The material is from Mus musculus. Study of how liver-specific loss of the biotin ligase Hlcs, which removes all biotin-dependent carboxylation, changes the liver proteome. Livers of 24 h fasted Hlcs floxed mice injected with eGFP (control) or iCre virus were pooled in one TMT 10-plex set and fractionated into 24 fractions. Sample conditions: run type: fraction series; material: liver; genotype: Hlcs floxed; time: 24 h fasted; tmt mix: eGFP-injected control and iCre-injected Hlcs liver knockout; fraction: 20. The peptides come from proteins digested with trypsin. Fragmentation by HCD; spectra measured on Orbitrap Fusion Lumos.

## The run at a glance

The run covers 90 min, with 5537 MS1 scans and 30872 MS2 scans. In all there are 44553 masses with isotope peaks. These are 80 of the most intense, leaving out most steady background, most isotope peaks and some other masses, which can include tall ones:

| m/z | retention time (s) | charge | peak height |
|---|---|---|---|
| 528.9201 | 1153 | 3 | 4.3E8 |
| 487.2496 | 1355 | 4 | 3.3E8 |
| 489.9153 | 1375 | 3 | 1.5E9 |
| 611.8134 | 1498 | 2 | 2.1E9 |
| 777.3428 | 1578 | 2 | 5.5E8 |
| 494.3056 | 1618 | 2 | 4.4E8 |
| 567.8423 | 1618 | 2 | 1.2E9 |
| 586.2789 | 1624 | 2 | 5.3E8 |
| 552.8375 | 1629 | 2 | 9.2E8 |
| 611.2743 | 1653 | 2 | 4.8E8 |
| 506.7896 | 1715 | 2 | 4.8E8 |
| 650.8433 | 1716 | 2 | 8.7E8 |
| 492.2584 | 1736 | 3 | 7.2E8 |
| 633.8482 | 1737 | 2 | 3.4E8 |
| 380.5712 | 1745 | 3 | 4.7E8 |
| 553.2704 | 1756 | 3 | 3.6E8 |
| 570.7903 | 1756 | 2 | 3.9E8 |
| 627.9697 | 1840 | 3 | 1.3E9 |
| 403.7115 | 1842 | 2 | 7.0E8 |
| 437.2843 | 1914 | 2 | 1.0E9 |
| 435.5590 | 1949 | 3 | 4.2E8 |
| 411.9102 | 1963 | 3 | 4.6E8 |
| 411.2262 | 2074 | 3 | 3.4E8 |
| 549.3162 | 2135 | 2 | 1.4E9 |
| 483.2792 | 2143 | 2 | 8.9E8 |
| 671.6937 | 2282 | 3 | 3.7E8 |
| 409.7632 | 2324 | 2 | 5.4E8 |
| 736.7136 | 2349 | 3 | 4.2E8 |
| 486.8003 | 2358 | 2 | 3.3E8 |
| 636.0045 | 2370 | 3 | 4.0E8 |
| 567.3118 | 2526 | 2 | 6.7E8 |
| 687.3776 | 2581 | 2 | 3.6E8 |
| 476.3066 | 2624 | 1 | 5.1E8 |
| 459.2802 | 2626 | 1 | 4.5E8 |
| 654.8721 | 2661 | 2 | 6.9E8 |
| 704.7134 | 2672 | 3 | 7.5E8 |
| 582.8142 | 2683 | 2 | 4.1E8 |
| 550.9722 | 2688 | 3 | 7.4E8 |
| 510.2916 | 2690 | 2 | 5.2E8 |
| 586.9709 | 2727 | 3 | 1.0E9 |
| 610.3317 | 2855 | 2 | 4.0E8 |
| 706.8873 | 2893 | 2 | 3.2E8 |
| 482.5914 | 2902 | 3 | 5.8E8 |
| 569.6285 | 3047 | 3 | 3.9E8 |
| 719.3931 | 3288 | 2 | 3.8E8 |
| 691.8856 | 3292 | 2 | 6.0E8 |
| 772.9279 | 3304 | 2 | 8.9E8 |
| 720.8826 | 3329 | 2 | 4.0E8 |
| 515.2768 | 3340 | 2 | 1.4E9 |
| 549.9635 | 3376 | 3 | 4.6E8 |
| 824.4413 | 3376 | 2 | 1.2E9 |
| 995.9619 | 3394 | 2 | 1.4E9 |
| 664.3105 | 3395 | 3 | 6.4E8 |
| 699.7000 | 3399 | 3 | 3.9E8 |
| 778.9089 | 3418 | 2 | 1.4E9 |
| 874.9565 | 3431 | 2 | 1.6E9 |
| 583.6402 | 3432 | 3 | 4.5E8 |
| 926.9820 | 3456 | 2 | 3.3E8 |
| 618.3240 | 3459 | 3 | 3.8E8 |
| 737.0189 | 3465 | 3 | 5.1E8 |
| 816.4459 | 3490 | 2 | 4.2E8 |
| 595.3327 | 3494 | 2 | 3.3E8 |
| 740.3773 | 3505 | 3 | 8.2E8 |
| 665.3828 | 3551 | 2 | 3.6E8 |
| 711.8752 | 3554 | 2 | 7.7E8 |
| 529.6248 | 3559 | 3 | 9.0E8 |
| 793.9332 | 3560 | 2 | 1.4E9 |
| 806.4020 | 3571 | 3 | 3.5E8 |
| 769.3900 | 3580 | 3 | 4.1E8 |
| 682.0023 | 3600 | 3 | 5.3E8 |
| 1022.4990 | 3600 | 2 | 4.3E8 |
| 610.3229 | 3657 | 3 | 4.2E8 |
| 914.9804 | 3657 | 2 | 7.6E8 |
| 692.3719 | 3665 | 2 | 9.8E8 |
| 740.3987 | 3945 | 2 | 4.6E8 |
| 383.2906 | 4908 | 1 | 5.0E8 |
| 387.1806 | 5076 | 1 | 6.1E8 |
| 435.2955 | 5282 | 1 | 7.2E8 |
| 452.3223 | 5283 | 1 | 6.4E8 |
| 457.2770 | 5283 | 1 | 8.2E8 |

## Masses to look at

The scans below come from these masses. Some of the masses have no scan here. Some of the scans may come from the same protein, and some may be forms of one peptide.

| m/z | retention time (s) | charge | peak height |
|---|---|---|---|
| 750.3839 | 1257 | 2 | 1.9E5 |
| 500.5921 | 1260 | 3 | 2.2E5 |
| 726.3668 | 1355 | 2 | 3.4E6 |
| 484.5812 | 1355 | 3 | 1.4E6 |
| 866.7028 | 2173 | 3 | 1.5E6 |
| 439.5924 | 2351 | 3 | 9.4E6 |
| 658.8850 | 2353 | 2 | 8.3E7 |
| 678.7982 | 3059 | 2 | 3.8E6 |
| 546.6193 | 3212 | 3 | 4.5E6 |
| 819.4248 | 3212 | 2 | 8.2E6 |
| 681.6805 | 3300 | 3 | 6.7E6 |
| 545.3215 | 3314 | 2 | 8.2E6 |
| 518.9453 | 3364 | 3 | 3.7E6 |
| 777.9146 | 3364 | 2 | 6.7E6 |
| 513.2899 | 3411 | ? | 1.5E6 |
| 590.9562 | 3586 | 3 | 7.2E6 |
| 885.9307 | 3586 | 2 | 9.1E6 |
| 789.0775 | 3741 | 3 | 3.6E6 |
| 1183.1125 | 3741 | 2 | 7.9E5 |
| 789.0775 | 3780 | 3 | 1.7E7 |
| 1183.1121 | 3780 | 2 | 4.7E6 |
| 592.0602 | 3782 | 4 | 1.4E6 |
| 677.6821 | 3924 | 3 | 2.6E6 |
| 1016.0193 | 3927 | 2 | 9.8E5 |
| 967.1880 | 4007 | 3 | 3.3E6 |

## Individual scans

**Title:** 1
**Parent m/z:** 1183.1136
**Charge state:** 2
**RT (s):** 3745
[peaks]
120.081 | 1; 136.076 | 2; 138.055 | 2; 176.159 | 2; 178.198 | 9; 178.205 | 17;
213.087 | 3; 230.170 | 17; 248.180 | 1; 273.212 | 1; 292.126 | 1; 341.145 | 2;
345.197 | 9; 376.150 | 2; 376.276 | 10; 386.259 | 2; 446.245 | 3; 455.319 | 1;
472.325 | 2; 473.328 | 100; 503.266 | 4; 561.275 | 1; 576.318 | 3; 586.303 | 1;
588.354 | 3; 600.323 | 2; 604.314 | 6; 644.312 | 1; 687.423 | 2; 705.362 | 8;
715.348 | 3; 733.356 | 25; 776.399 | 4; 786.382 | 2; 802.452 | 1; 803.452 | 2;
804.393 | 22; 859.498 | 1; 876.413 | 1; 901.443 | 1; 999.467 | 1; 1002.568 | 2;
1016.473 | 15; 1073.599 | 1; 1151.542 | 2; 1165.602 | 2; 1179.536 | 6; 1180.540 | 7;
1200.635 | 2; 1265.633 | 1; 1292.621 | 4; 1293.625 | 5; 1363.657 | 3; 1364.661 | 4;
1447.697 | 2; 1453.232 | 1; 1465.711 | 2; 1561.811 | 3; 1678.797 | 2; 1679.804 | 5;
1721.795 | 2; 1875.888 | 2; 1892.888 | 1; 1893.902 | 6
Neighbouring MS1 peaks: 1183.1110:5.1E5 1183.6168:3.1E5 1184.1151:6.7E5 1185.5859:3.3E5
Marked peaks: 376.276: y1 +K[TMT6plex] | 473.328: y2 +P | 588.354: y3 +D | 687.423: y4 +V | 802.452: y5 +D | 1002.568: y7 +TV | 1073.599: y8 +A | 345.197: b1 +[TMT6plex]-N[Deamidated] | 446.245: b2 +T | 503.266: b3 +G | 604.314: b4 +T | 733.356: b5 +E | 804.393: b6 +A | 901.443: b7 +P | 1016.473: b8 +D | 1179.536: b9 +Y | 1292.621: b10 +L | 1363.657: b11 +A | 1678.797: b14 +TVD | 1892.888: b16 +VD | 455.319: y2-H2O | 586.303: b4-H2O | 715.348: b5-H2O | 786.382: b6-H2O | 576.318: a4 | 705.362: a5 | 776.399: a6 | 1151.542: a9 | 213.087: int PD | 376.150: int PDY | 136.076: immonium Y | 230.170: intact tag | 1180.540: b9 13C | 1293.625: b10 13C | 1364.661: b11 13C
Interpretation: [TMT6plex]-N[Deamidated]TGTEAPDYLATVDVDPK[TMT6plex]
Probability correct: 0.99
From: Selenium-binding protein 2 (Selenbp2, Q63836) (or a close relative)

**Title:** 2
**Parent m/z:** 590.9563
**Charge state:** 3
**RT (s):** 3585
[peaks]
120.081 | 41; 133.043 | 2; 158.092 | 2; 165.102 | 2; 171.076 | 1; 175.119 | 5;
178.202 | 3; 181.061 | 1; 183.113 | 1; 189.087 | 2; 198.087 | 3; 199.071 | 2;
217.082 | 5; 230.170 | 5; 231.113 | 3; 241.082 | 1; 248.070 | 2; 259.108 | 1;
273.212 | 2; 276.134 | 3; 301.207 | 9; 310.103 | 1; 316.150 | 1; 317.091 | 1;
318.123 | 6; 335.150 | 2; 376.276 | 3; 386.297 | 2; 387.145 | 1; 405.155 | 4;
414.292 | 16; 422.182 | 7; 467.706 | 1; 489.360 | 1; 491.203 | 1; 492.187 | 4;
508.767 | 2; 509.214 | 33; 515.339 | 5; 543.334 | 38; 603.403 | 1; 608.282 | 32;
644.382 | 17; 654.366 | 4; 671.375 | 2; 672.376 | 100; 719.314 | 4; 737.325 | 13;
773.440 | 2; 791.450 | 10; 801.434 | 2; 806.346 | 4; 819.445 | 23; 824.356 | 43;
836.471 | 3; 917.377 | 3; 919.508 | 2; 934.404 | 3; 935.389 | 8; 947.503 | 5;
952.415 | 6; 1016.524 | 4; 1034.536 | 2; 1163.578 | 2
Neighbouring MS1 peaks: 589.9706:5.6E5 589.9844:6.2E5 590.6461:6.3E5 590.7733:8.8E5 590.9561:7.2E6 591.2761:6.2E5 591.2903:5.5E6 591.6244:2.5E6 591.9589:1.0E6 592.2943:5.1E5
Marked peaks: 175.119: y1 +R | 335.150: y2 +C[Carbamidomethyl] | 422.182: y3 +S | 509.214: y4 +S | 608.282: y5 +V | 737.325: y6 +E | 824.356: y7 +S | 952.415: y8 +Q | 301.207: b1 +[TMT6plex]-A | 414.292: b2 +L | 543.334: b3 +E | 672.376: b4 +E | 819.445: b5 +F | 947.503: b6 +Q | 1034.536: b7 +S | 1163.578: b8 +E | 158.092: y1-NH3 | 318.123: y2-NH3 | 405.155: y3-NH3 | 491.203: y4-H2O | 492.187: y4-NH3 | 719.314: y6-H2O | 806.346: y7-H2O | 934.404: y8-H2O | 935.389: y8-NH3 | 467.706: y8-H2O^2 | 654.366: b4-H2O | 801.434: b5-H2O | 1016.524: b7-H2O | 273.212: a1 | 386.297: a2 | 515.339: a3 | 644.382: a4 | 791.450: a5 | 919.508: a6 | 189.087: int SE-CO | 199.071: int SE-H2O | 217.082: int SE | 248.070: int SC[Carbamidomethyl] | 276.134: int FQ | 316.150: int SEV | 120.081: immonium F | 133.043: immonium C(cam) | 230.170: intact tag
Interpretation: [TMT6plex]-ALEEFQSEVSSC[Carbamidomethyl]R
Probability correct: 0.99
From: Complement component C8 beta chain (C8b, Q8BH35)

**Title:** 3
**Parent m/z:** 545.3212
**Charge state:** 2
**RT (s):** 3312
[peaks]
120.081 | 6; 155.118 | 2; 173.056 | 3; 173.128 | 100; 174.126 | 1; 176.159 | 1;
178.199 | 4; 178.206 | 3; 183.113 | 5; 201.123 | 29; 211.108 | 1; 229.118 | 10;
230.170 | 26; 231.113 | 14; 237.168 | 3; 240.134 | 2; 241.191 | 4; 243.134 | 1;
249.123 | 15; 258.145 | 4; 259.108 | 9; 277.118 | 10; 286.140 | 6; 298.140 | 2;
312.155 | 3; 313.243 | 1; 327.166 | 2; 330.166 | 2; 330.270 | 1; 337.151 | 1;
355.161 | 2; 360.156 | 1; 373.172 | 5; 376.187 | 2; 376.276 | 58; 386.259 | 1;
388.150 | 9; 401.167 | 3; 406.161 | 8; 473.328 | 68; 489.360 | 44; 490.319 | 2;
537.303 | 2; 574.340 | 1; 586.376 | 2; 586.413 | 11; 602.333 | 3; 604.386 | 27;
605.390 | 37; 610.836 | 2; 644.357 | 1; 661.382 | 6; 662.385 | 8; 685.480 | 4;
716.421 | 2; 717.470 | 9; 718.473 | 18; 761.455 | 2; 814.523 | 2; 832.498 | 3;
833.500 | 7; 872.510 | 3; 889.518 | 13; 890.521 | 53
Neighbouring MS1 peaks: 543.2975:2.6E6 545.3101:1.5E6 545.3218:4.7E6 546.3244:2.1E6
Marked peaks: 376.276: y1 +K[TMT6plex] | 489.360: y2 +L | 604.386: y3 +D | 717.470: y4 +L | 832.498: y5 +D | 889.518: y6 +G | 201.123: b2 +SI | 258.145: b3 +G | 373.172: b4 +D | 586.376: y3-H2O | 183.113: b2-H2O | 240.134: b3-H2O | 355.161: b4-H2O | 173.128: a2 | 173.056: int GD | 229.118: int DL | 286.140: int IGD | 401.167: int GDLD | 230.170: intact tag
Interpretation: SIGDLDLK[TMT6plex]
Probability correct: 0.99
From: Protein phosphatase Mn(2+)-dependent 1K (Ppm1k, Q8BXN7)

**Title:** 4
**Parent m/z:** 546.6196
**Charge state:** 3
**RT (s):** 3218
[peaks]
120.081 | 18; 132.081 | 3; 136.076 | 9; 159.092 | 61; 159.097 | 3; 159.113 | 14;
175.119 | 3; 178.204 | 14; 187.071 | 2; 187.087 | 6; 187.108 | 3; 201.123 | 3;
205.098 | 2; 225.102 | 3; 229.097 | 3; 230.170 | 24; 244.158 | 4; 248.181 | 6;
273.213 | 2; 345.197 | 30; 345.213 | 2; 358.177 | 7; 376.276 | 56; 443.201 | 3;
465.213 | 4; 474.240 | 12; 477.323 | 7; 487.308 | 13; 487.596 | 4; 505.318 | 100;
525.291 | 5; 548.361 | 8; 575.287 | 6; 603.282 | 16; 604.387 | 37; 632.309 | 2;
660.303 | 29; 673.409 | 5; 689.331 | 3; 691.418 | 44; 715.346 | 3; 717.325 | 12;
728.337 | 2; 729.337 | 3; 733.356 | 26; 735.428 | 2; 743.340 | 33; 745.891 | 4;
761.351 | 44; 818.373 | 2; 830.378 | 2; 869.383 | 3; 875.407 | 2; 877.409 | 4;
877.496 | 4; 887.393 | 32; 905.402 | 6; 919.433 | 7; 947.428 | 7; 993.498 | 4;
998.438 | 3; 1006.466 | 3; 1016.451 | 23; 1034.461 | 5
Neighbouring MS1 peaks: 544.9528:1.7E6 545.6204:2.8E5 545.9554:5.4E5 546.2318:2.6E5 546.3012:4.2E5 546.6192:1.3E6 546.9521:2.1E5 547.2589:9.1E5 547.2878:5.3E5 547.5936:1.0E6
Marked peaks: 376.276: y1 +K[TMT6plex] | 505.318: y2 +E | 604.387: y3 +V | 691.418: y4 +S | 877.496: y5 +W | 345.197: b1 +[TMT6plex]-N[Deamidated] | 474.240: b2 +E | 603.282: b3 +E | 660.303: b4 +G | 761.351: b5 +T | 947.428: b6 +W | 1034.461: b7 +S | 487.308: y2-H2O | 244.158: y2-H2O^2 | 673.409: y4-H2O | 743.340: b5-H2O | 1016.451: b7-H2O | 575.287: a3 | 632.309: a4 | 733.356: a5 | 919.433: a6 | 1006.466: a7 | 159.113: int SV-CO | 187.071: int EG | 187.108: int SV | 159.092: immonium W | 230.170: intact tag
Interpretation: [TMT6plex]-N[Deamidated]EEGTWSVEK[TMT6plex]
Probability correct: 0.99
From: Selenium-binding protein 2 (Selenbp2, Q63836)

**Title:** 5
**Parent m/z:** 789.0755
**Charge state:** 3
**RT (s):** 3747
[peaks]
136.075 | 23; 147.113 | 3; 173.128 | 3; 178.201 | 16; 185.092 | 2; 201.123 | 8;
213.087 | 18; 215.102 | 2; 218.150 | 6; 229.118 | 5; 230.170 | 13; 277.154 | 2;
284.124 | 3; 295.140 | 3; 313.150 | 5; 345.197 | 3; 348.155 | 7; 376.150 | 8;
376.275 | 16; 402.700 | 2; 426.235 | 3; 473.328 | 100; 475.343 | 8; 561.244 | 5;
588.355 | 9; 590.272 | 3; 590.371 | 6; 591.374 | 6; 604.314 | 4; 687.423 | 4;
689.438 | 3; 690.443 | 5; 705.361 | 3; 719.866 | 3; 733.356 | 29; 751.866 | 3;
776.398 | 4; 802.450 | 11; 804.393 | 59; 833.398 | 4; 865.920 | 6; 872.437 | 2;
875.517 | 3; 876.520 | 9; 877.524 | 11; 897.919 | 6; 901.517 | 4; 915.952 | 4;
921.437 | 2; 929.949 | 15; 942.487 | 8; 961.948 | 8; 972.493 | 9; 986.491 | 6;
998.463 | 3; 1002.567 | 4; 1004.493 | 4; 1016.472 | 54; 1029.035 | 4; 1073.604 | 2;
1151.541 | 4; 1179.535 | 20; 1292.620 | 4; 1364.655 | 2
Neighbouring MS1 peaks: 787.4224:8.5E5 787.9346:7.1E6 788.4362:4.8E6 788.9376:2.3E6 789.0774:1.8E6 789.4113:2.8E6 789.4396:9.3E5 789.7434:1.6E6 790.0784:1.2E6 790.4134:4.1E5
Same neutral mass as scan 1, at another charge and at about the same time. Recurring here: that scan's b10, y1, y2, y3, y4, y5, y7 and y8.
Marked peaks: 376.275: y1 +K[TMT6plex] | 473.328: y2 +P | 588.355: y3 +D | 687.423: y4 +V | 802.450: y5 +D | 901.517: y6 +V | 1002.567: y7 +T | 1073.604: y8 +A | 345.197: b1 +[TMT6plex]-N[Deamidated] | 604.314: b4 +TGT | 733.356: b5 +E | 804.393: b6 +A | 1016.472: b8 +PD | 1179.535: b9 +Y | 1292.620: b10 +L | 998.463: b8-H2O | 705.361: a5 | 776.398: a6 | 1151.541: a9 | 173.128: int TV-CO | 185.092: int PD-CO | 201.123: int TV | 213.087: int PD | 215.102: int VD | 277.154: int YL | 284.124: int APD | 376.150: int PDY | 136.075: immonium Y | 230.170: intact tag
Interpretation: [TMT6plex]-N[Deamidated]TGTEAPDYLATVDVDPK[TMT6plex]
Probability correct: 0.99
From: Selenium-binding protein 2 (Selenbp2, Q63836) (or a close relative)

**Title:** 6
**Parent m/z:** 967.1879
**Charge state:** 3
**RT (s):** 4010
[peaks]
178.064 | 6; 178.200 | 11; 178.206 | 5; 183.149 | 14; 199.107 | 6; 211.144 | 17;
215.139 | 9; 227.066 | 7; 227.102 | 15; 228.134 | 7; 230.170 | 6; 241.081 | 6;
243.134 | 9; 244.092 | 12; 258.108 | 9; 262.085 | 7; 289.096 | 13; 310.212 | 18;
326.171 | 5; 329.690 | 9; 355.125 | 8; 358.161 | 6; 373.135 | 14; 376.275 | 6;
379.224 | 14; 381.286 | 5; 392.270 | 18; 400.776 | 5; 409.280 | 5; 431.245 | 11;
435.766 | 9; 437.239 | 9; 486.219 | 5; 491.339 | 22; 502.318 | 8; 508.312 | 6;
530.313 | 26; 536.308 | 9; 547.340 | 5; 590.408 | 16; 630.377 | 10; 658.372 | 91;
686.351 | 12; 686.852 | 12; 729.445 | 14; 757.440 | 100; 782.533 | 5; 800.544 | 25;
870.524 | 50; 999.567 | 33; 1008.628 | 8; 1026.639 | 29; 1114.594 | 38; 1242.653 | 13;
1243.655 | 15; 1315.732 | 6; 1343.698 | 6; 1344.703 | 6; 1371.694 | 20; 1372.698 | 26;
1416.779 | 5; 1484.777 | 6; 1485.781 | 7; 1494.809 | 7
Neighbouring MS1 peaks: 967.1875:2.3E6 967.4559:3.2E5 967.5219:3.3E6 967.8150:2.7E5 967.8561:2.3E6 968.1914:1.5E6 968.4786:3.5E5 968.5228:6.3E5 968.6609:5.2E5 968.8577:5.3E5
Marked peaks: -
Interpretation: no reliable match

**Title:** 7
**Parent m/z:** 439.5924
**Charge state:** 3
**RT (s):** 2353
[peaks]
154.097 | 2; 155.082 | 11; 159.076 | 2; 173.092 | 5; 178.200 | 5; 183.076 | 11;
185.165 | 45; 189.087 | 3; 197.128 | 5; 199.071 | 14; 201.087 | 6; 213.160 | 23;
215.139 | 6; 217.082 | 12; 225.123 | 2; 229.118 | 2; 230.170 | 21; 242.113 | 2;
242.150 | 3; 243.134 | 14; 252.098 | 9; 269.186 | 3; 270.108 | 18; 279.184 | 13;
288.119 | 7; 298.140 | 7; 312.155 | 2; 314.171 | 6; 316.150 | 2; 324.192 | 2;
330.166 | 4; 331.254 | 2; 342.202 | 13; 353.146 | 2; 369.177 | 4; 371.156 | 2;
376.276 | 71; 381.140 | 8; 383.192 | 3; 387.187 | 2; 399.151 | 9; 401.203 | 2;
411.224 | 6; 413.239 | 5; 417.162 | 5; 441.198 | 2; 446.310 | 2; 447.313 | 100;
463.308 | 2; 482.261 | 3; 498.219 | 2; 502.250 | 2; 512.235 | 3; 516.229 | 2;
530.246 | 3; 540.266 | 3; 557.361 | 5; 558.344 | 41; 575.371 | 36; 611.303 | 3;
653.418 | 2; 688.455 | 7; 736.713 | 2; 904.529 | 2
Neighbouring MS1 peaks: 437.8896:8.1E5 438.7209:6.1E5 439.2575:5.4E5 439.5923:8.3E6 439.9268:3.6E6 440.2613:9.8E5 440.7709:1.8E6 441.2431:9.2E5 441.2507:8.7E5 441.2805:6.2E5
Marked peaks: 376.276: y1 +K[TMT6plex] | 447.313: y2 +A | 575.371: y3 +Q | 688.455: y4 +I | 904.529: y6 +SE | 213.160: b2 +VI | 342.202: b3 +E | 413.239: b4 +A | 557.361: y3-H2O | 558.344: y3-NH3 | 324.192: b3-H2O | 482.261: b5-H2O | 611.303: b6-H2O | 185.165: a2 | 159.076: int AS | 173.092: int EA-CO | 183.076: int EA-H2O | 189.087: int SE-CO | 199.071: int SE-H2O | 201.087: int EA | 215.139: int IE-CO | 217.082: int SE | 225.123: int IE-H2O | 242.150: int IQ | 243.134: int IE | 270.108: int EAS-H2O | 288.119: int EAS | 312.155: int SEI-H2O | 314.171: int IEA | 330.166: int SEI | 401.203: int IEAS | 417.162: int EASE | 230.170: intact tag
Interpretation: VIEASEIQAK[TMT6plex]
Probability correct: 0.99
From: Selenium-binding protein 2 (Selenbp2, Q63836) (or a close relative)

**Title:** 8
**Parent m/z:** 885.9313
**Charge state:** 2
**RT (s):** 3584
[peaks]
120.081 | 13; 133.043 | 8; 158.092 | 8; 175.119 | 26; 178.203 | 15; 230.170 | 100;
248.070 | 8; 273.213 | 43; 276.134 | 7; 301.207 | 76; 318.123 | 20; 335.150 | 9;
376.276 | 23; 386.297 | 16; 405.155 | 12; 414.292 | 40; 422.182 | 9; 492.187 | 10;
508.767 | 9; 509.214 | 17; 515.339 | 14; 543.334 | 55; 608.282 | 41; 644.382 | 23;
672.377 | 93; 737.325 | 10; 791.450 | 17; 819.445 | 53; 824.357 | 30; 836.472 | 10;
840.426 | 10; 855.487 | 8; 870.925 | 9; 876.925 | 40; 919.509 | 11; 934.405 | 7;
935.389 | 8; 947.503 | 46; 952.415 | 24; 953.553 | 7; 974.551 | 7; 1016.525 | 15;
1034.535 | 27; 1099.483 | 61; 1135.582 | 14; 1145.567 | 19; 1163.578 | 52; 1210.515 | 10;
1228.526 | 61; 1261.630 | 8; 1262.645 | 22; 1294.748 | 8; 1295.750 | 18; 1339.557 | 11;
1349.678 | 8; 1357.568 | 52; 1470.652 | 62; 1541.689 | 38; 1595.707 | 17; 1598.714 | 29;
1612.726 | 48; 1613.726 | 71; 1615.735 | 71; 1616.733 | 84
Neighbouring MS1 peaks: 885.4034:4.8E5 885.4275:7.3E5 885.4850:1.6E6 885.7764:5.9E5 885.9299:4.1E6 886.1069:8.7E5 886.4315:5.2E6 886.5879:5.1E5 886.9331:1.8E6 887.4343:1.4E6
Same neutral mass as scan 2, at another charge and at about the same time. Recurring here: scan 2's y1, y2, y3, y4, y5, y6, y7 and y8.
Marked peaks: 175.119: y1 +R | 335.150: y2 +C[Carbamidomethyl] | 422.182: y3 +S | 509.214: y4 +S | 608.282: y5 +V | 737.325: y6 +E | 824.357: y7 +S | 952.415: y8 +Q | 1099.483: y9 +F | 1228.526: y10 +E | 1357.568: y11 +E | 1470.652: y12 +L | 301.207: b1 +[TMT6plex]-A | 414.292: b2 +L | 543.334: b3 +E | 672.377: b4 +E | 819.445: b5 +F | 947.503: b6 +Q | 1034.535: b7 +S | 1163.578: b8 +E | 1262.645: b9 +V | 1349.678: b10 +S | 158.092: y1-NH3 | 318.123: y2-NH3 | 405.155: y3-NH3 | 492.187: y4-NH3 | 934.405: y8-H2O | 935.389: y8-NH3 | 1210.515: y10-H2O | 1339.557: y11-H2O | 1016.525: b7-H2O | 1145.567: b8-H2O | 273.213: a1 | 386.297: a2 | 515.339: a3 | 644.382: a4 | 791.450: a5 | 919.509: a6 | 1135.582: a8 | 876.925: precursor-H2O^2 | 248.070: int SC[Carbamidomethyl] | 276.134: int FQ | 120.081: immonium F | 133.043: immonium C(cam) | 230.170: intact tag
Interpretation: [TMT6plex]-ALEEFQSEVSSC[Carbamidomethyl]R
Probability correct: 0.99
From: Complement component C8 beta chain (C8b, Q8BH35)

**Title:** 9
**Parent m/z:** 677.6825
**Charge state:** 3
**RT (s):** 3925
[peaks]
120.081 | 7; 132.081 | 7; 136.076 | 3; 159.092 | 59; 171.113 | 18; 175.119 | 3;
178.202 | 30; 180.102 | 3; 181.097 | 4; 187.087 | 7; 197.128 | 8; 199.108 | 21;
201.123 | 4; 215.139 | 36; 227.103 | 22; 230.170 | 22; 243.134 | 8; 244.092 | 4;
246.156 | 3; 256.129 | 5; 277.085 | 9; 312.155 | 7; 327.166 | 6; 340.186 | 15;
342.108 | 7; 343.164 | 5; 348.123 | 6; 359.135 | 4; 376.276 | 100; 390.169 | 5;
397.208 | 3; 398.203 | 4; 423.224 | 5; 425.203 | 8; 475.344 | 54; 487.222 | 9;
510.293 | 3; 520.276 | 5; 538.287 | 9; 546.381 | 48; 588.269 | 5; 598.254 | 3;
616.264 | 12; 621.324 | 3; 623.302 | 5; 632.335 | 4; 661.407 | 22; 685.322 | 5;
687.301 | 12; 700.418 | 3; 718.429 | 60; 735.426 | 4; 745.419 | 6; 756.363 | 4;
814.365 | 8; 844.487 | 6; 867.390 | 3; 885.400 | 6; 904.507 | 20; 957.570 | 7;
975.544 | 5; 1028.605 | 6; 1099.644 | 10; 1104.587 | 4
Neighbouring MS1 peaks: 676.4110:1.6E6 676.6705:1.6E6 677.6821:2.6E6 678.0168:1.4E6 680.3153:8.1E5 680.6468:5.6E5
Marked peaks: 376.276: y1 +K[TMT6plex] | 475.344: y2 +V | 546.381: y3 +A | 661.407: y4 +D | 718.429: y5 +G | 904.507: y6 +W | 975.544: y7 +A | 1104.587: y8 +E | 243.134: b2 +EL | 340.186: b3 +P | 538.287: b5 +TP | 700.418: y5-H2O | 423.224: b4-H2O | 520.276: b5-H2O | 215.139: a2 | 510.293: a5 | 171.113: int AV | 181.097: int PT-H2O | 199.108: int PT | 227.103: int PE | 244.092: int GDA | 277.085: int M[Oxidation]E | 343.164: int GDAV | 348.123: int M[Oxidation]EA | 359.135: int WGD | 390.169: int ELM[Oxidation] | 425.203: int PTPE | 487.222: int PELM[Oxidation] | 616.264: int PELM[Oxidation]E | 685.322: int PTPELM[Oxidation] | 687.301: int PELM[Oxidation]EA | 159.092: immonium W | 230.170: intact tag
Interpretation: ELPTPELM[Oxidation]EAWGDAVK[TMT6plex]
Probability correct: 0.99
From: Complement component C8 beta chain (C8b, Q8BH35)

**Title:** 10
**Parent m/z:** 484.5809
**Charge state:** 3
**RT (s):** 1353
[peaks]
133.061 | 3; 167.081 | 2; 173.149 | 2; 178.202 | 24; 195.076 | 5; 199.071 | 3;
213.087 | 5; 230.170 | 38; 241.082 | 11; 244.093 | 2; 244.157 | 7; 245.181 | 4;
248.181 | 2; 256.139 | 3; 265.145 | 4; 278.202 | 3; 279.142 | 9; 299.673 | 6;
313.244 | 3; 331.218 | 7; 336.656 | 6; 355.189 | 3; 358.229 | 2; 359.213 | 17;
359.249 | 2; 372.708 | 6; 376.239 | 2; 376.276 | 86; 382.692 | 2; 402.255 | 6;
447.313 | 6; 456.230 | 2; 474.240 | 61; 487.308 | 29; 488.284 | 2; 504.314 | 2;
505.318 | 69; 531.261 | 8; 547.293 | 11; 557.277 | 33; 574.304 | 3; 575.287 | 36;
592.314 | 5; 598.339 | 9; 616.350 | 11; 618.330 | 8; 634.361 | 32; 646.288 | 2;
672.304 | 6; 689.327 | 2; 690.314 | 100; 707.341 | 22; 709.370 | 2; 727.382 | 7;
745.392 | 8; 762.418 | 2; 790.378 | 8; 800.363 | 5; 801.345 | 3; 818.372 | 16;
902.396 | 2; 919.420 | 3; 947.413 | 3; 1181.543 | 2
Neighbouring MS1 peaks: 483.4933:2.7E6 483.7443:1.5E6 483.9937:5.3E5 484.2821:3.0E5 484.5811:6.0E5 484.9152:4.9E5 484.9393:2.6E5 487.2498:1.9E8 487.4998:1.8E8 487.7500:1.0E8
Marked peaks: 376.276: y1 +K[TMT6plex] | 505.318: y2 +E | 634.361: y3 +E | 762.418: y4 +Q | 359.213: b1 +[TMT6plex]-E | 474.240: b2 +D | 575.287: b3 +T | 690.314: b4 +D | 818.372: b5 +Q | 947.413: b6 +E | 359.249: y1-NH3 | 487.308: y2-H2O | 244.157: y2-H2O^2 | 616.350: y3-H2O | 745.392: y4-NH3 | 372.708: y4-H2O^2 | 456.230: b2-H2O | 557.277: b3-H2O | 672.304: b4-H2O | 800.363: b5-H2O | 801.345: b5-NH3 | 331.218: a1 | 547.293: a3 | 790.378: a5 | 919.420: a6 | 244.093: int DQ | 230.170: intact tag
Interpretation: [TMT6plex]-EDTDQEEK[TMT6plex]
Probability correct: 0.99
From: PC4 and SFRS1-interacting protein (Psip1, Q99JF8)

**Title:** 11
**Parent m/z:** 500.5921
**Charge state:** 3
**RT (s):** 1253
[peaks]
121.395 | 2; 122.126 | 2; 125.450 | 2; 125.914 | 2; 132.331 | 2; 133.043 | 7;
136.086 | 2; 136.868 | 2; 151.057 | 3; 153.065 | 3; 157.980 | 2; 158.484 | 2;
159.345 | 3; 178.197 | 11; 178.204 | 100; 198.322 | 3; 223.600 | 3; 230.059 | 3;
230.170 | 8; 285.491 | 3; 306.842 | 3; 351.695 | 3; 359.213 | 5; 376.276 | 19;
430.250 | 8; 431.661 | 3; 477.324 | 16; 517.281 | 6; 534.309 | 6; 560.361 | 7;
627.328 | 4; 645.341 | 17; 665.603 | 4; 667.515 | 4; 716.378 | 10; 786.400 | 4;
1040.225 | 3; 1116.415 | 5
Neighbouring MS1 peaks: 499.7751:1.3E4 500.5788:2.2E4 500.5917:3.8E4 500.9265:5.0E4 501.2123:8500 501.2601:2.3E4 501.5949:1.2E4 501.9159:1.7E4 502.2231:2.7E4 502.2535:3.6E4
Marked peaks: 376.276: y1 +K[TMT6plex] | 477.324: y2 +T | 359.213: b1 +[TMT6plex]-E | 430.250: b2 +A | 517.281: b3 +S | 645.341: b4 +Q | 716.378: b5 +A | 560.361: y3-CH4SO | 627.328: b4-H2O | 133.043: immonium C(cam) | 230.170: intact tag
Interpretation: [TMT6plex]-EASQAC[Carbamidomethyl]M[Oxidation]TK[TMT6plex]
Probability correct: 0.99
From: Ankyrin-1 (Ank1, Q02357)

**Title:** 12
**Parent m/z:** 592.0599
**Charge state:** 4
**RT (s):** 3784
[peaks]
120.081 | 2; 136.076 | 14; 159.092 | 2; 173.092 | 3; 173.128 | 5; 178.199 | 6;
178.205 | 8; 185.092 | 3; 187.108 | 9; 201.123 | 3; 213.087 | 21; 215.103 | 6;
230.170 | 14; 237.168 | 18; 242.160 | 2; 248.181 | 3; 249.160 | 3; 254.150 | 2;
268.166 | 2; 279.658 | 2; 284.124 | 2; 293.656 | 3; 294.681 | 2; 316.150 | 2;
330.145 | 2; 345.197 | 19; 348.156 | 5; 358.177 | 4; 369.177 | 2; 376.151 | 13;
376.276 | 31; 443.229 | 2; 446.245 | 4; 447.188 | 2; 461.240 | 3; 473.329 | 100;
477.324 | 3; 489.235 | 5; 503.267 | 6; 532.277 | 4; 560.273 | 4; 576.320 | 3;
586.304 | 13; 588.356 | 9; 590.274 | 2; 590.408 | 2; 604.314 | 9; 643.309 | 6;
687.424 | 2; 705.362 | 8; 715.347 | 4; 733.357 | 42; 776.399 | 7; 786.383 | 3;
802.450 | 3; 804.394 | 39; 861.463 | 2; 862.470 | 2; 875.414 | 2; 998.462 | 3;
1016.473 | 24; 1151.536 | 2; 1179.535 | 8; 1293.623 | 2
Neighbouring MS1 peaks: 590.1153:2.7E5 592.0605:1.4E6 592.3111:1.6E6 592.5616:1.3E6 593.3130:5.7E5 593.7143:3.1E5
The same neutral mass as scan 1, in a different charge state. Recurring here: that scan's b6, b8, b9, y1, y2, y3, y4 and y5.
Marked peaks: 376.276: y1 +K[TMT6plex] | 473.329: y2 +P | 237.168: y2^2 | 588.356: y3 +D | 294.681: y3^2 | 687.424: y4 +V | 802.450: y5 +D | 345.197: b1 +[TMT6plex]-N[Deamidated] | 446.245: b2 +T | 503.267: b3 +G | 604.314: b4 +T | 733.357: b5 +E | 804.394: b6 +A | 1016.473: b8 +PD | 1179.535: b9 +Y | 586.304: b4-H2O | 715.347: b5-H2O | 786.383: b6-H2O | 998.462: b8-H2O | 576.320: a4 | 705.362: a5 | 776.399: a6 | 1151.536: a9 | 173.092: int AT | 173.128: int TV-CO | 185.092: int PD-CO | 187.108: int VD-CO | 201.123: int TV | 213.087: int PD | 215.103: int VD | 284.124: int APD | 316.150: int TVD | 376.151: int PDY | 447.188: int APDY | 489.235: int PDYL | 560.273: int PDYLA | 136.076: immonium Y | 230.170: intact tag
Interpretation: [TMT6plex]-N[Deamidated]TGTEAPDYLATVDVDPK[TMT6plex]
Probability correct: 0.99
From: Selenium-binding protein 2 (Selenbp2, Q63836) (or a close relative)

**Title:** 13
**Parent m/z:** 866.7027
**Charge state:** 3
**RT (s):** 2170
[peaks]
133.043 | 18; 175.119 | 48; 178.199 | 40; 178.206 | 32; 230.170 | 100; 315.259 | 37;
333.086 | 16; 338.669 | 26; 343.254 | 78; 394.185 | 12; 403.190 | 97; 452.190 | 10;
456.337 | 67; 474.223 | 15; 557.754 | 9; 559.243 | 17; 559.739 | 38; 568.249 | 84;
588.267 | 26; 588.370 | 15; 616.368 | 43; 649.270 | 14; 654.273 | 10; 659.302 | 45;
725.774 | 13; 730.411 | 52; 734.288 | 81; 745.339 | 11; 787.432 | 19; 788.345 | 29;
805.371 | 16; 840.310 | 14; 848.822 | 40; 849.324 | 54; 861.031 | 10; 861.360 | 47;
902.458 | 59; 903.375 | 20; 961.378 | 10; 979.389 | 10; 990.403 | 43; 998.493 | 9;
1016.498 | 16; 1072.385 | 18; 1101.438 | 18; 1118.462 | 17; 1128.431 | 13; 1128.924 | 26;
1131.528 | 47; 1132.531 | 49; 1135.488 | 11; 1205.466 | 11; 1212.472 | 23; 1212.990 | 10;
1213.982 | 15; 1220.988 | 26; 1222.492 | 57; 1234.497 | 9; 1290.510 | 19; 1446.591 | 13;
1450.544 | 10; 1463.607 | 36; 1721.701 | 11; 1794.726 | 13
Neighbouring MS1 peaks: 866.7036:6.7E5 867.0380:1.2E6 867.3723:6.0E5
Marked peaks: 175.119: y1 +R | 338.669: y5^2 | 805.371: y6 +E | 403.190: y6^2 | 1135.488: y9 +QSD | 568.249: y9^2 | 654.273: y11^2 +GD | 734.288: y12^2 +C[Carbamidomethyl] | 848.822: y14^2 +ND | 1128.431: y19^2 | 343.254: b1 +[TMT6plex]-L | 456.337: b2 +L | 616.368: b3 +C[Carbamidomethyl] | 730.411: b4 +N | 787.432: b5 +G | 902.458: b6 +D | 1016.498: b7 +N | 1131.528: b8 +D | 1463.607: b11 +C[Carbamidomethyl]GD | 474.223: y3-NH3 | 588.267: y4-NH3 | 659.302: y5-NH3 | 788.345: y6-NH3 | 394.185: y6-H2O^2 | 903.375: y7-NH3 | 452.190: y7-NH3^2 | 990.403: y8-NH3 | 1118.462: y9-NH3 | 559.243: y9-H2O^2 | 559.739: y9-NH3^2 | 1290.510: y11-NH3 | 1450.544: y12-NH3 | 725.774: y12-NH3^2 | 840.310: y14-NH3^2 | 998.493: b7-H2O | 1446.591: b11-NH3 | 315.259: a1 | 588.370: a3 | 861.031: precursor-NH3^3 | 333.086: int DC[Carbamidomethyl]G | 133.043: immonium C(cam) | 230.170: intact tag | 849.324: y14^2 13C | 1128.924: y19^2 13C | 1132.531: b8 13C
Interpretation: [TMT6plex]-LLC[Carbamidomethyl]NGDNDC[Carbamidomethyl]GDQSDEANC[Carbamidomethyl]RR
Probability correct: 0.99
From: Complement component C8 beta chain (C8b, Q8BH35)

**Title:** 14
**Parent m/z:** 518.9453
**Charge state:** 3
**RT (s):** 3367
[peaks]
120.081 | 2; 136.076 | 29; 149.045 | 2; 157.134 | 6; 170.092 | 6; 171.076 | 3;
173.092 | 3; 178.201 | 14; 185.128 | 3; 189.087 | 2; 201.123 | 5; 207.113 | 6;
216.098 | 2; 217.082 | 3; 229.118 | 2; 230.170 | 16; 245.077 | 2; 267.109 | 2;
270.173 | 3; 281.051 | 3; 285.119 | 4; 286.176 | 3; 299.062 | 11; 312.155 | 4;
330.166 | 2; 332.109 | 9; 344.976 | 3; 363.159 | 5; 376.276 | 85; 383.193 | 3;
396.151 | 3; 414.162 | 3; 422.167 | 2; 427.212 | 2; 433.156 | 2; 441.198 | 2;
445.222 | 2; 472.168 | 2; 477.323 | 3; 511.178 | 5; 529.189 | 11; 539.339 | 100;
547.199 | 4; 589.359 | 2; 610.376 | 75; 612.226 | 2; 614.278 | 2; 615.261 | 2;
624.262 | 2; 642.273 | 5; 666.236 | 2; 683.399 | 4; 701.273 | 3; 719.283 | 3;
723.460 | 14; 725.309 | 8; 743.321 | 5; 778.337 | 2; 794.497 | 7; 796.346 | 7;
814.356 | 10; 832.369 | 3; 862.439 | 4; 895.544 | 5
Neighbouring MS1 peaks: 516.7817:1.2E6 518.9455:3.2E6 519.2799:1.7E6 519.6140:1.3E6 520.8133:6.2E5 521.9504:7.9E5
Marked peaks: 376.276: y1 +K[TMT6plex] | 539.339: y2 +Y | 270.173: y2^2 | 610.376: y3 +A | 723.460: y4 +L | 794.497: y5 +A | 895.544: y6 +T | 216.098: b3 +GGT | 547.199: b6 +SED | 832.369: b9 +ITA | 285.119: b4-H2O | 414.162: b5-H2O | 529.189: b6-H2O | 642.273: b7-H2O | 743.321: b8-H2O | 814.356: b9-H2O | 157.134: int AL-CO | 171.076: int TS-H2O | 173.092: int TA | 185.128: int AL | 189.087: int TS | 201.123: int DI-CO | 217.082: int SE | 229.118: int DI | 245.077: int ED | 286.176: int ITA | 312.155: int DIT-H2O | 330.166: int DIT | 332.109: int SED | 433.156: int TSED | 136.076: immonium Y | 230.170: intact tag
Interpretation: GGTSEDITALAYK[TMT6plex]
Probability correct: 0.99
From: Complement component C8 beta chain (C8b, Q8BH35)

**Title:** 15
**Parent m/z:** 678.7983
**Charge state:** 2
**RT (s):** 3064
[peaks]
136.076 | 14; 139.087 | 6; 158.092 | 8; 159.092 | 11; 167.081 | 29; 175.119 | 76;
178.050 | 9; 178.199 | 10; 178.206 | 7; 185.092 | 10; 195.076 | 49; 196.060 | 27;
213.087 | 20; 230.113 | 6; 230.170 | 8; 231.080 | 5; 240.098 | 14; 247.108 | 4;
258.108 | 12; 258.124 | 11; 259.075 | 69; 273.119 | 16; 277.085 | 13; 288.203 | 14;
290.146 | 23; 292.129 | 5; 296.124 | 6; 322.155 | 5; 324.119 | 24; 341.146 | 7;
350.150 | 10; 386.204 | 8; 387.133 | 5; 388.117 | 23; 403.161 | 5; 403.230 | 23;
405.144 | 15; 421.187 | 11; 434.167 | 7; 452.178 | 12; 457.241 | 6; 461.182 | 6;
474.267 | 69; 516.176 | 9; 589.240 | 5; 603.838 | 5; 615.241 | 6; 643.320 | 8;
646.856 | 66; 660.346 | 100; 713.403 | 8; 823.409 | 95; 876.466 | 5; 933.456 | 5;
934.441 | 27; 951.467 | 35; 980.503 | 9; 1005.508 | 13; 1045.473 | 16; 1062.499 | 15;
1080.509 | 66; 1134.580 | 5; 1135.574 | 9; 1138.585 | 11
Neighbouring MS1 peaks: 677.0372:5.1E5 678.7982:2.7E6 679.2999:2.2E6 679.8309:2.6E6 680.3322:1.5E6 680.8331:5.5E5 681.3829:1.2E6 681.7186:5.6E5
Marked peaks: 175.119: y1 +R | 290.146: y2 +D | 403.230: y3 +I | 474.267: y4 +A | 660.346: y5 +W | 823.409: y6 +Y | 951.467: y7 +Q | 1080.509: y8 +E | 277.085: b2 +EM[Oxidation] | 158.092: y1-NH3 | 273.119: y2-NH3 | 386.204: y3-NH3 | 457.241: y4-NH3 | 643.320: y5-NH3 | 933.456: y7-H2O | 934.441: y7-NH3 | 1062.499: y8-H2O | 213.087: b2-CH4SO | 259.075: b2-H2O | 388.117: b3-H2O | 516.176: b4-H2O | 230.113: int EQ-CO | 240.098: int EQ-H2O | 258.108: int EQ | 258.124: int WA | 292.129: int QY | 322.155: int YW-CO | 350.150: int YW | 387.133: int M[Oxidation]EQ-H2O | 405.144: int M[Oxidation]EQ | 421.187: int YWA | 136.076: immonium Y | 159.092: immonium W
Interpretation: EM[Oxidation]EQYWAIDR
Probability correct: 0.99
From: Complement component C8 beta chain (C8b, Q8BH35)

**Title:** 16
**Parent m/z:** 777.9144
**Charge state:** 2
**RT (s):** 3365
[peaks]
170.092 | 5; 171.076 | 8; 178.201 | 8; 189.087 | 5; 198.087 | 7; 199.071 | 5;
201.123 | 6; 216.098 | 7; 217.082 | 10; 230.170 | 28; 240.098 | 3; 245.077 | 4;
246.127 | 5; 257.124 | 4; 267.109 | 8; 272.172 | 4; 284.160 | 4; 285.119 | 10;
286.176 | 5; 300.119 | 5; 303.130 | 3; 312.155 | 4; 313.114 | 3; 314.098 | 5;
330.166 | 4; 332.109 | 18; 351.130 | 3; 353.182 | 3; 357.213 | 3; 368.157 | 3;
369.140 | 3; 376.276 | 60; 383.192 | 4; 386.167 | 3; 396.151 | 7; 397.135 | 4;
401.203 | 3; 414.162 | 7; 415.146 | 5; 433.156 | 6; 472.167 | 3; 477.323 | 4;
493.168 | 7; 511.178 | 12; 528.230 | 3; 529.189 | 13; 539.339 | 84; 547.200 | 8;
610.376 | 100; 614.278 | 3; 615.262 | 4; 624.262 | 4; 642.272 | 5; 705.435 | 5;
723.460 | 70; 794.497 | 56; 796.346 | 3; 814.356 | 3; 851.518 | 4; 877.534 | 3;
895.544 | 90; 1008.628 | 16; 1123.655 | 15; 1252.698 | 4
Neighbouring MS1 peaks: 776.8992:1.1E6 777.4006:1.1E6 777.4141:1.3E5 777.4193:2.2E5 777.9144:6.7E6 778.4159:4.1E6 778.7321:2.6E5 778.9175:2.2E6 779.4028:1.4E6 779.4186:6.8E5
Same neutral mass as scan 14, at another charge and at about the same time. Recurring here: scan 14's b3, b6, y1, y2, y3, y4, y5 and y6.
Marked peaks: 376.276: y1 +K[TMT6plex] | 539.339: y2 +Y | 610.376: y3 +A | 723.460: y4 +L | 794.497: y5 +A | 895.544: y6 +T | 1008.628: y7 +I | 1123.655: y8 +D | 1252.698: y9 +E | 216.098: b3 +GGT | 303.130: b4 +S | 547.200: b6 +ED | 877.534: y6-H2O | 198.087: b3-H2O | 285.119: b4-H2O | 414.162: b5-H2O | 529.189: b6-H2O | 642.272: b7-H2O | 814.356: b9-H2O | 171.076: int TS-H2O | 189.087: int TS | 199.071: int SE-H2O | 217.082: int SE | 245.077: int ED | 286.176: int ITA | 312.155: int DIT-H2O | 314.098: int SED-H2O | 330.166: int DIT | 332.109: int SED | 357.213: int TALA | 401.203: int DITA | 433.156: int TSED | 230.170: intact tag
Interpretation: GGTSEDITALAYK[TMT6plex]
Probability correct: 0.99
From: Complement component C8 beta chain (C8b, Q8BH35)

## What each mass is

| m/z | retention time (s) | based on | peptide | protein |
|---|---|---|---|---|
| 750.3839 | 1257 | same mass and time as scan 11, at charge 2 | [TMT6plex]-EASQAC[Carbamidomethyl]M[Oxidation]TK[TMT6plex] | Ank1 |
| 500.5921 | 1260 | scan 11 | [TMT6plex]-EASQAC[Carbamidomethyl]M[Oxidation]TK[TMT6plex] | Ank1 |
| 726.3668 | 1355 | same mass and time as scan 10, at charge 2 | [TMT6plex]-EDTDQEEK[TMT6plex] | Psip1 |
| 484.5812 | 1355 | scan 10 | [TMT6plex]-EDTDQEEK[TMT6plex] | Psip1 |
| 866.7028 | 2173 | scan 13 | [TMT6plex]-LLC[Carbamidomethyl]NGDNDC[Carbamidomethyl]GDQSDEANC[Carbamidomethyl]RR | C8b |
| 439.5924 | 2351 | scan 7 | VIEASEIQAK[TMT6plex] | Selenbp2 (or a close relative) |
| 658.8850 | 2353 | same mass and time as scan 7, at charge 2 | VIEASEIQAK[TMT6plex] | Selenbp2 (or a close relative) |
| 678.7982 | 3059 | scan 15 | EM[Oxidation]EQYWAIDR | C8b |
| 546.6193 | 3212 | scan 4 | [TMT6plex]-N[Deamidated]EEGTWSVEK[TMT6plex] | Selenbp2 |
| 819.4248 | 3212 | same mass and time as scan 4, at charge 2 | [TMT6plex]-N[Deamidated]EEGTWSVEK[TMT6plex] | Selenbp2 |
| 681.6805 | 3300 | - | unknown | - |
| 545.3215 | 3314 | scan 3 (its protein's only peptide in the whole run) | SIGDLDLK[TMT6plex] | Ppm1k (rests on one peptide) |
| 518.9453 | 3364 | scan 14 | GGTSEDITALAYK[TMT6plex] | C8b |
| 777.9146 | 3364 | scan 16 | GGTSEDITALAYK[TMT6plex] | C8b |
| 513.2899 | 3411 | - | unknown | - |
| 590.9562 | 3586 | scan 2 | [TMT6plex]-ALEEFQSEVSSC[Carbamidomethyl]R | C8b |
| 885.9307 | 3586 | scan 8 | [TMT6plex]-ALEEFQSEVSSC[Carbamidomethyl]R | C8b |
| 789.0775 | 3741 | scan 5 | [TMT6plex]-N[Deamidated]TGTEAPDYLATVDVDPK[TMT6plex] | Selenbp2 (or a close relative) |
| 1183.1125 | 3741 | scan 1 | [TMT6plex]-N[Deamidated]TGTEAPDYLATVDVDPK[TMT6plex] | Selenbp2 (or a close relative) |
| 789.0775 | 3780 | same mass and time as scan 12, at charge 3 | [TMT6plex]-N[Deamidated]TGTEAPDYLATVDVDPK[TMT6plex] | Selenbp2 (or a close relative) |
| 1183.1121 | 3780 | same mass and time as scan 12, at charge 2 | [TMT6plex]-N[Deamidated]TGTEAPDYLATVDVDPK[TMT6plex] | Selenbp2 (or a close relative) |
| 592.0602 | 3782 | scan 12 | [TMT6plex]-N[Deamidated]TGTEAPDYLATVDVDPK[TMT6plex] | Selenbp2 (or a close relative) |
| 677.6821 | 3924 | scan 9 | ELPTPELM[Oxidation]EAWGDAVK[TMT6plex] | C8b |
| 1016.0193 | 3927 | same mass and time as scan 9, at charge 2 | ELPTPELM[Oxidation]EAWGDAVK[TMT6plex] | C8b |
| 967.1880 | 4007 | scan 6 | unknown | - |

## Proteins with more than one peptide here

- Scans 1, 4, 5, 7 and 12: 3 peptides of Selenium-binding protein 2 (Selenbp2, Q63836). These scans cover residues 35-52, 121-130 and 280-289 of its 472 residues. 2 of the peptides could also come from a close relative.
- Scans 2, 8, 9, 13, 14, 15 and 16: 5 peptides of Complement component C8 beta chain (C8b, Q8BH35). These scans cover residues 137-156, 164-173, 428-456 and 491-503 of its 589 residues.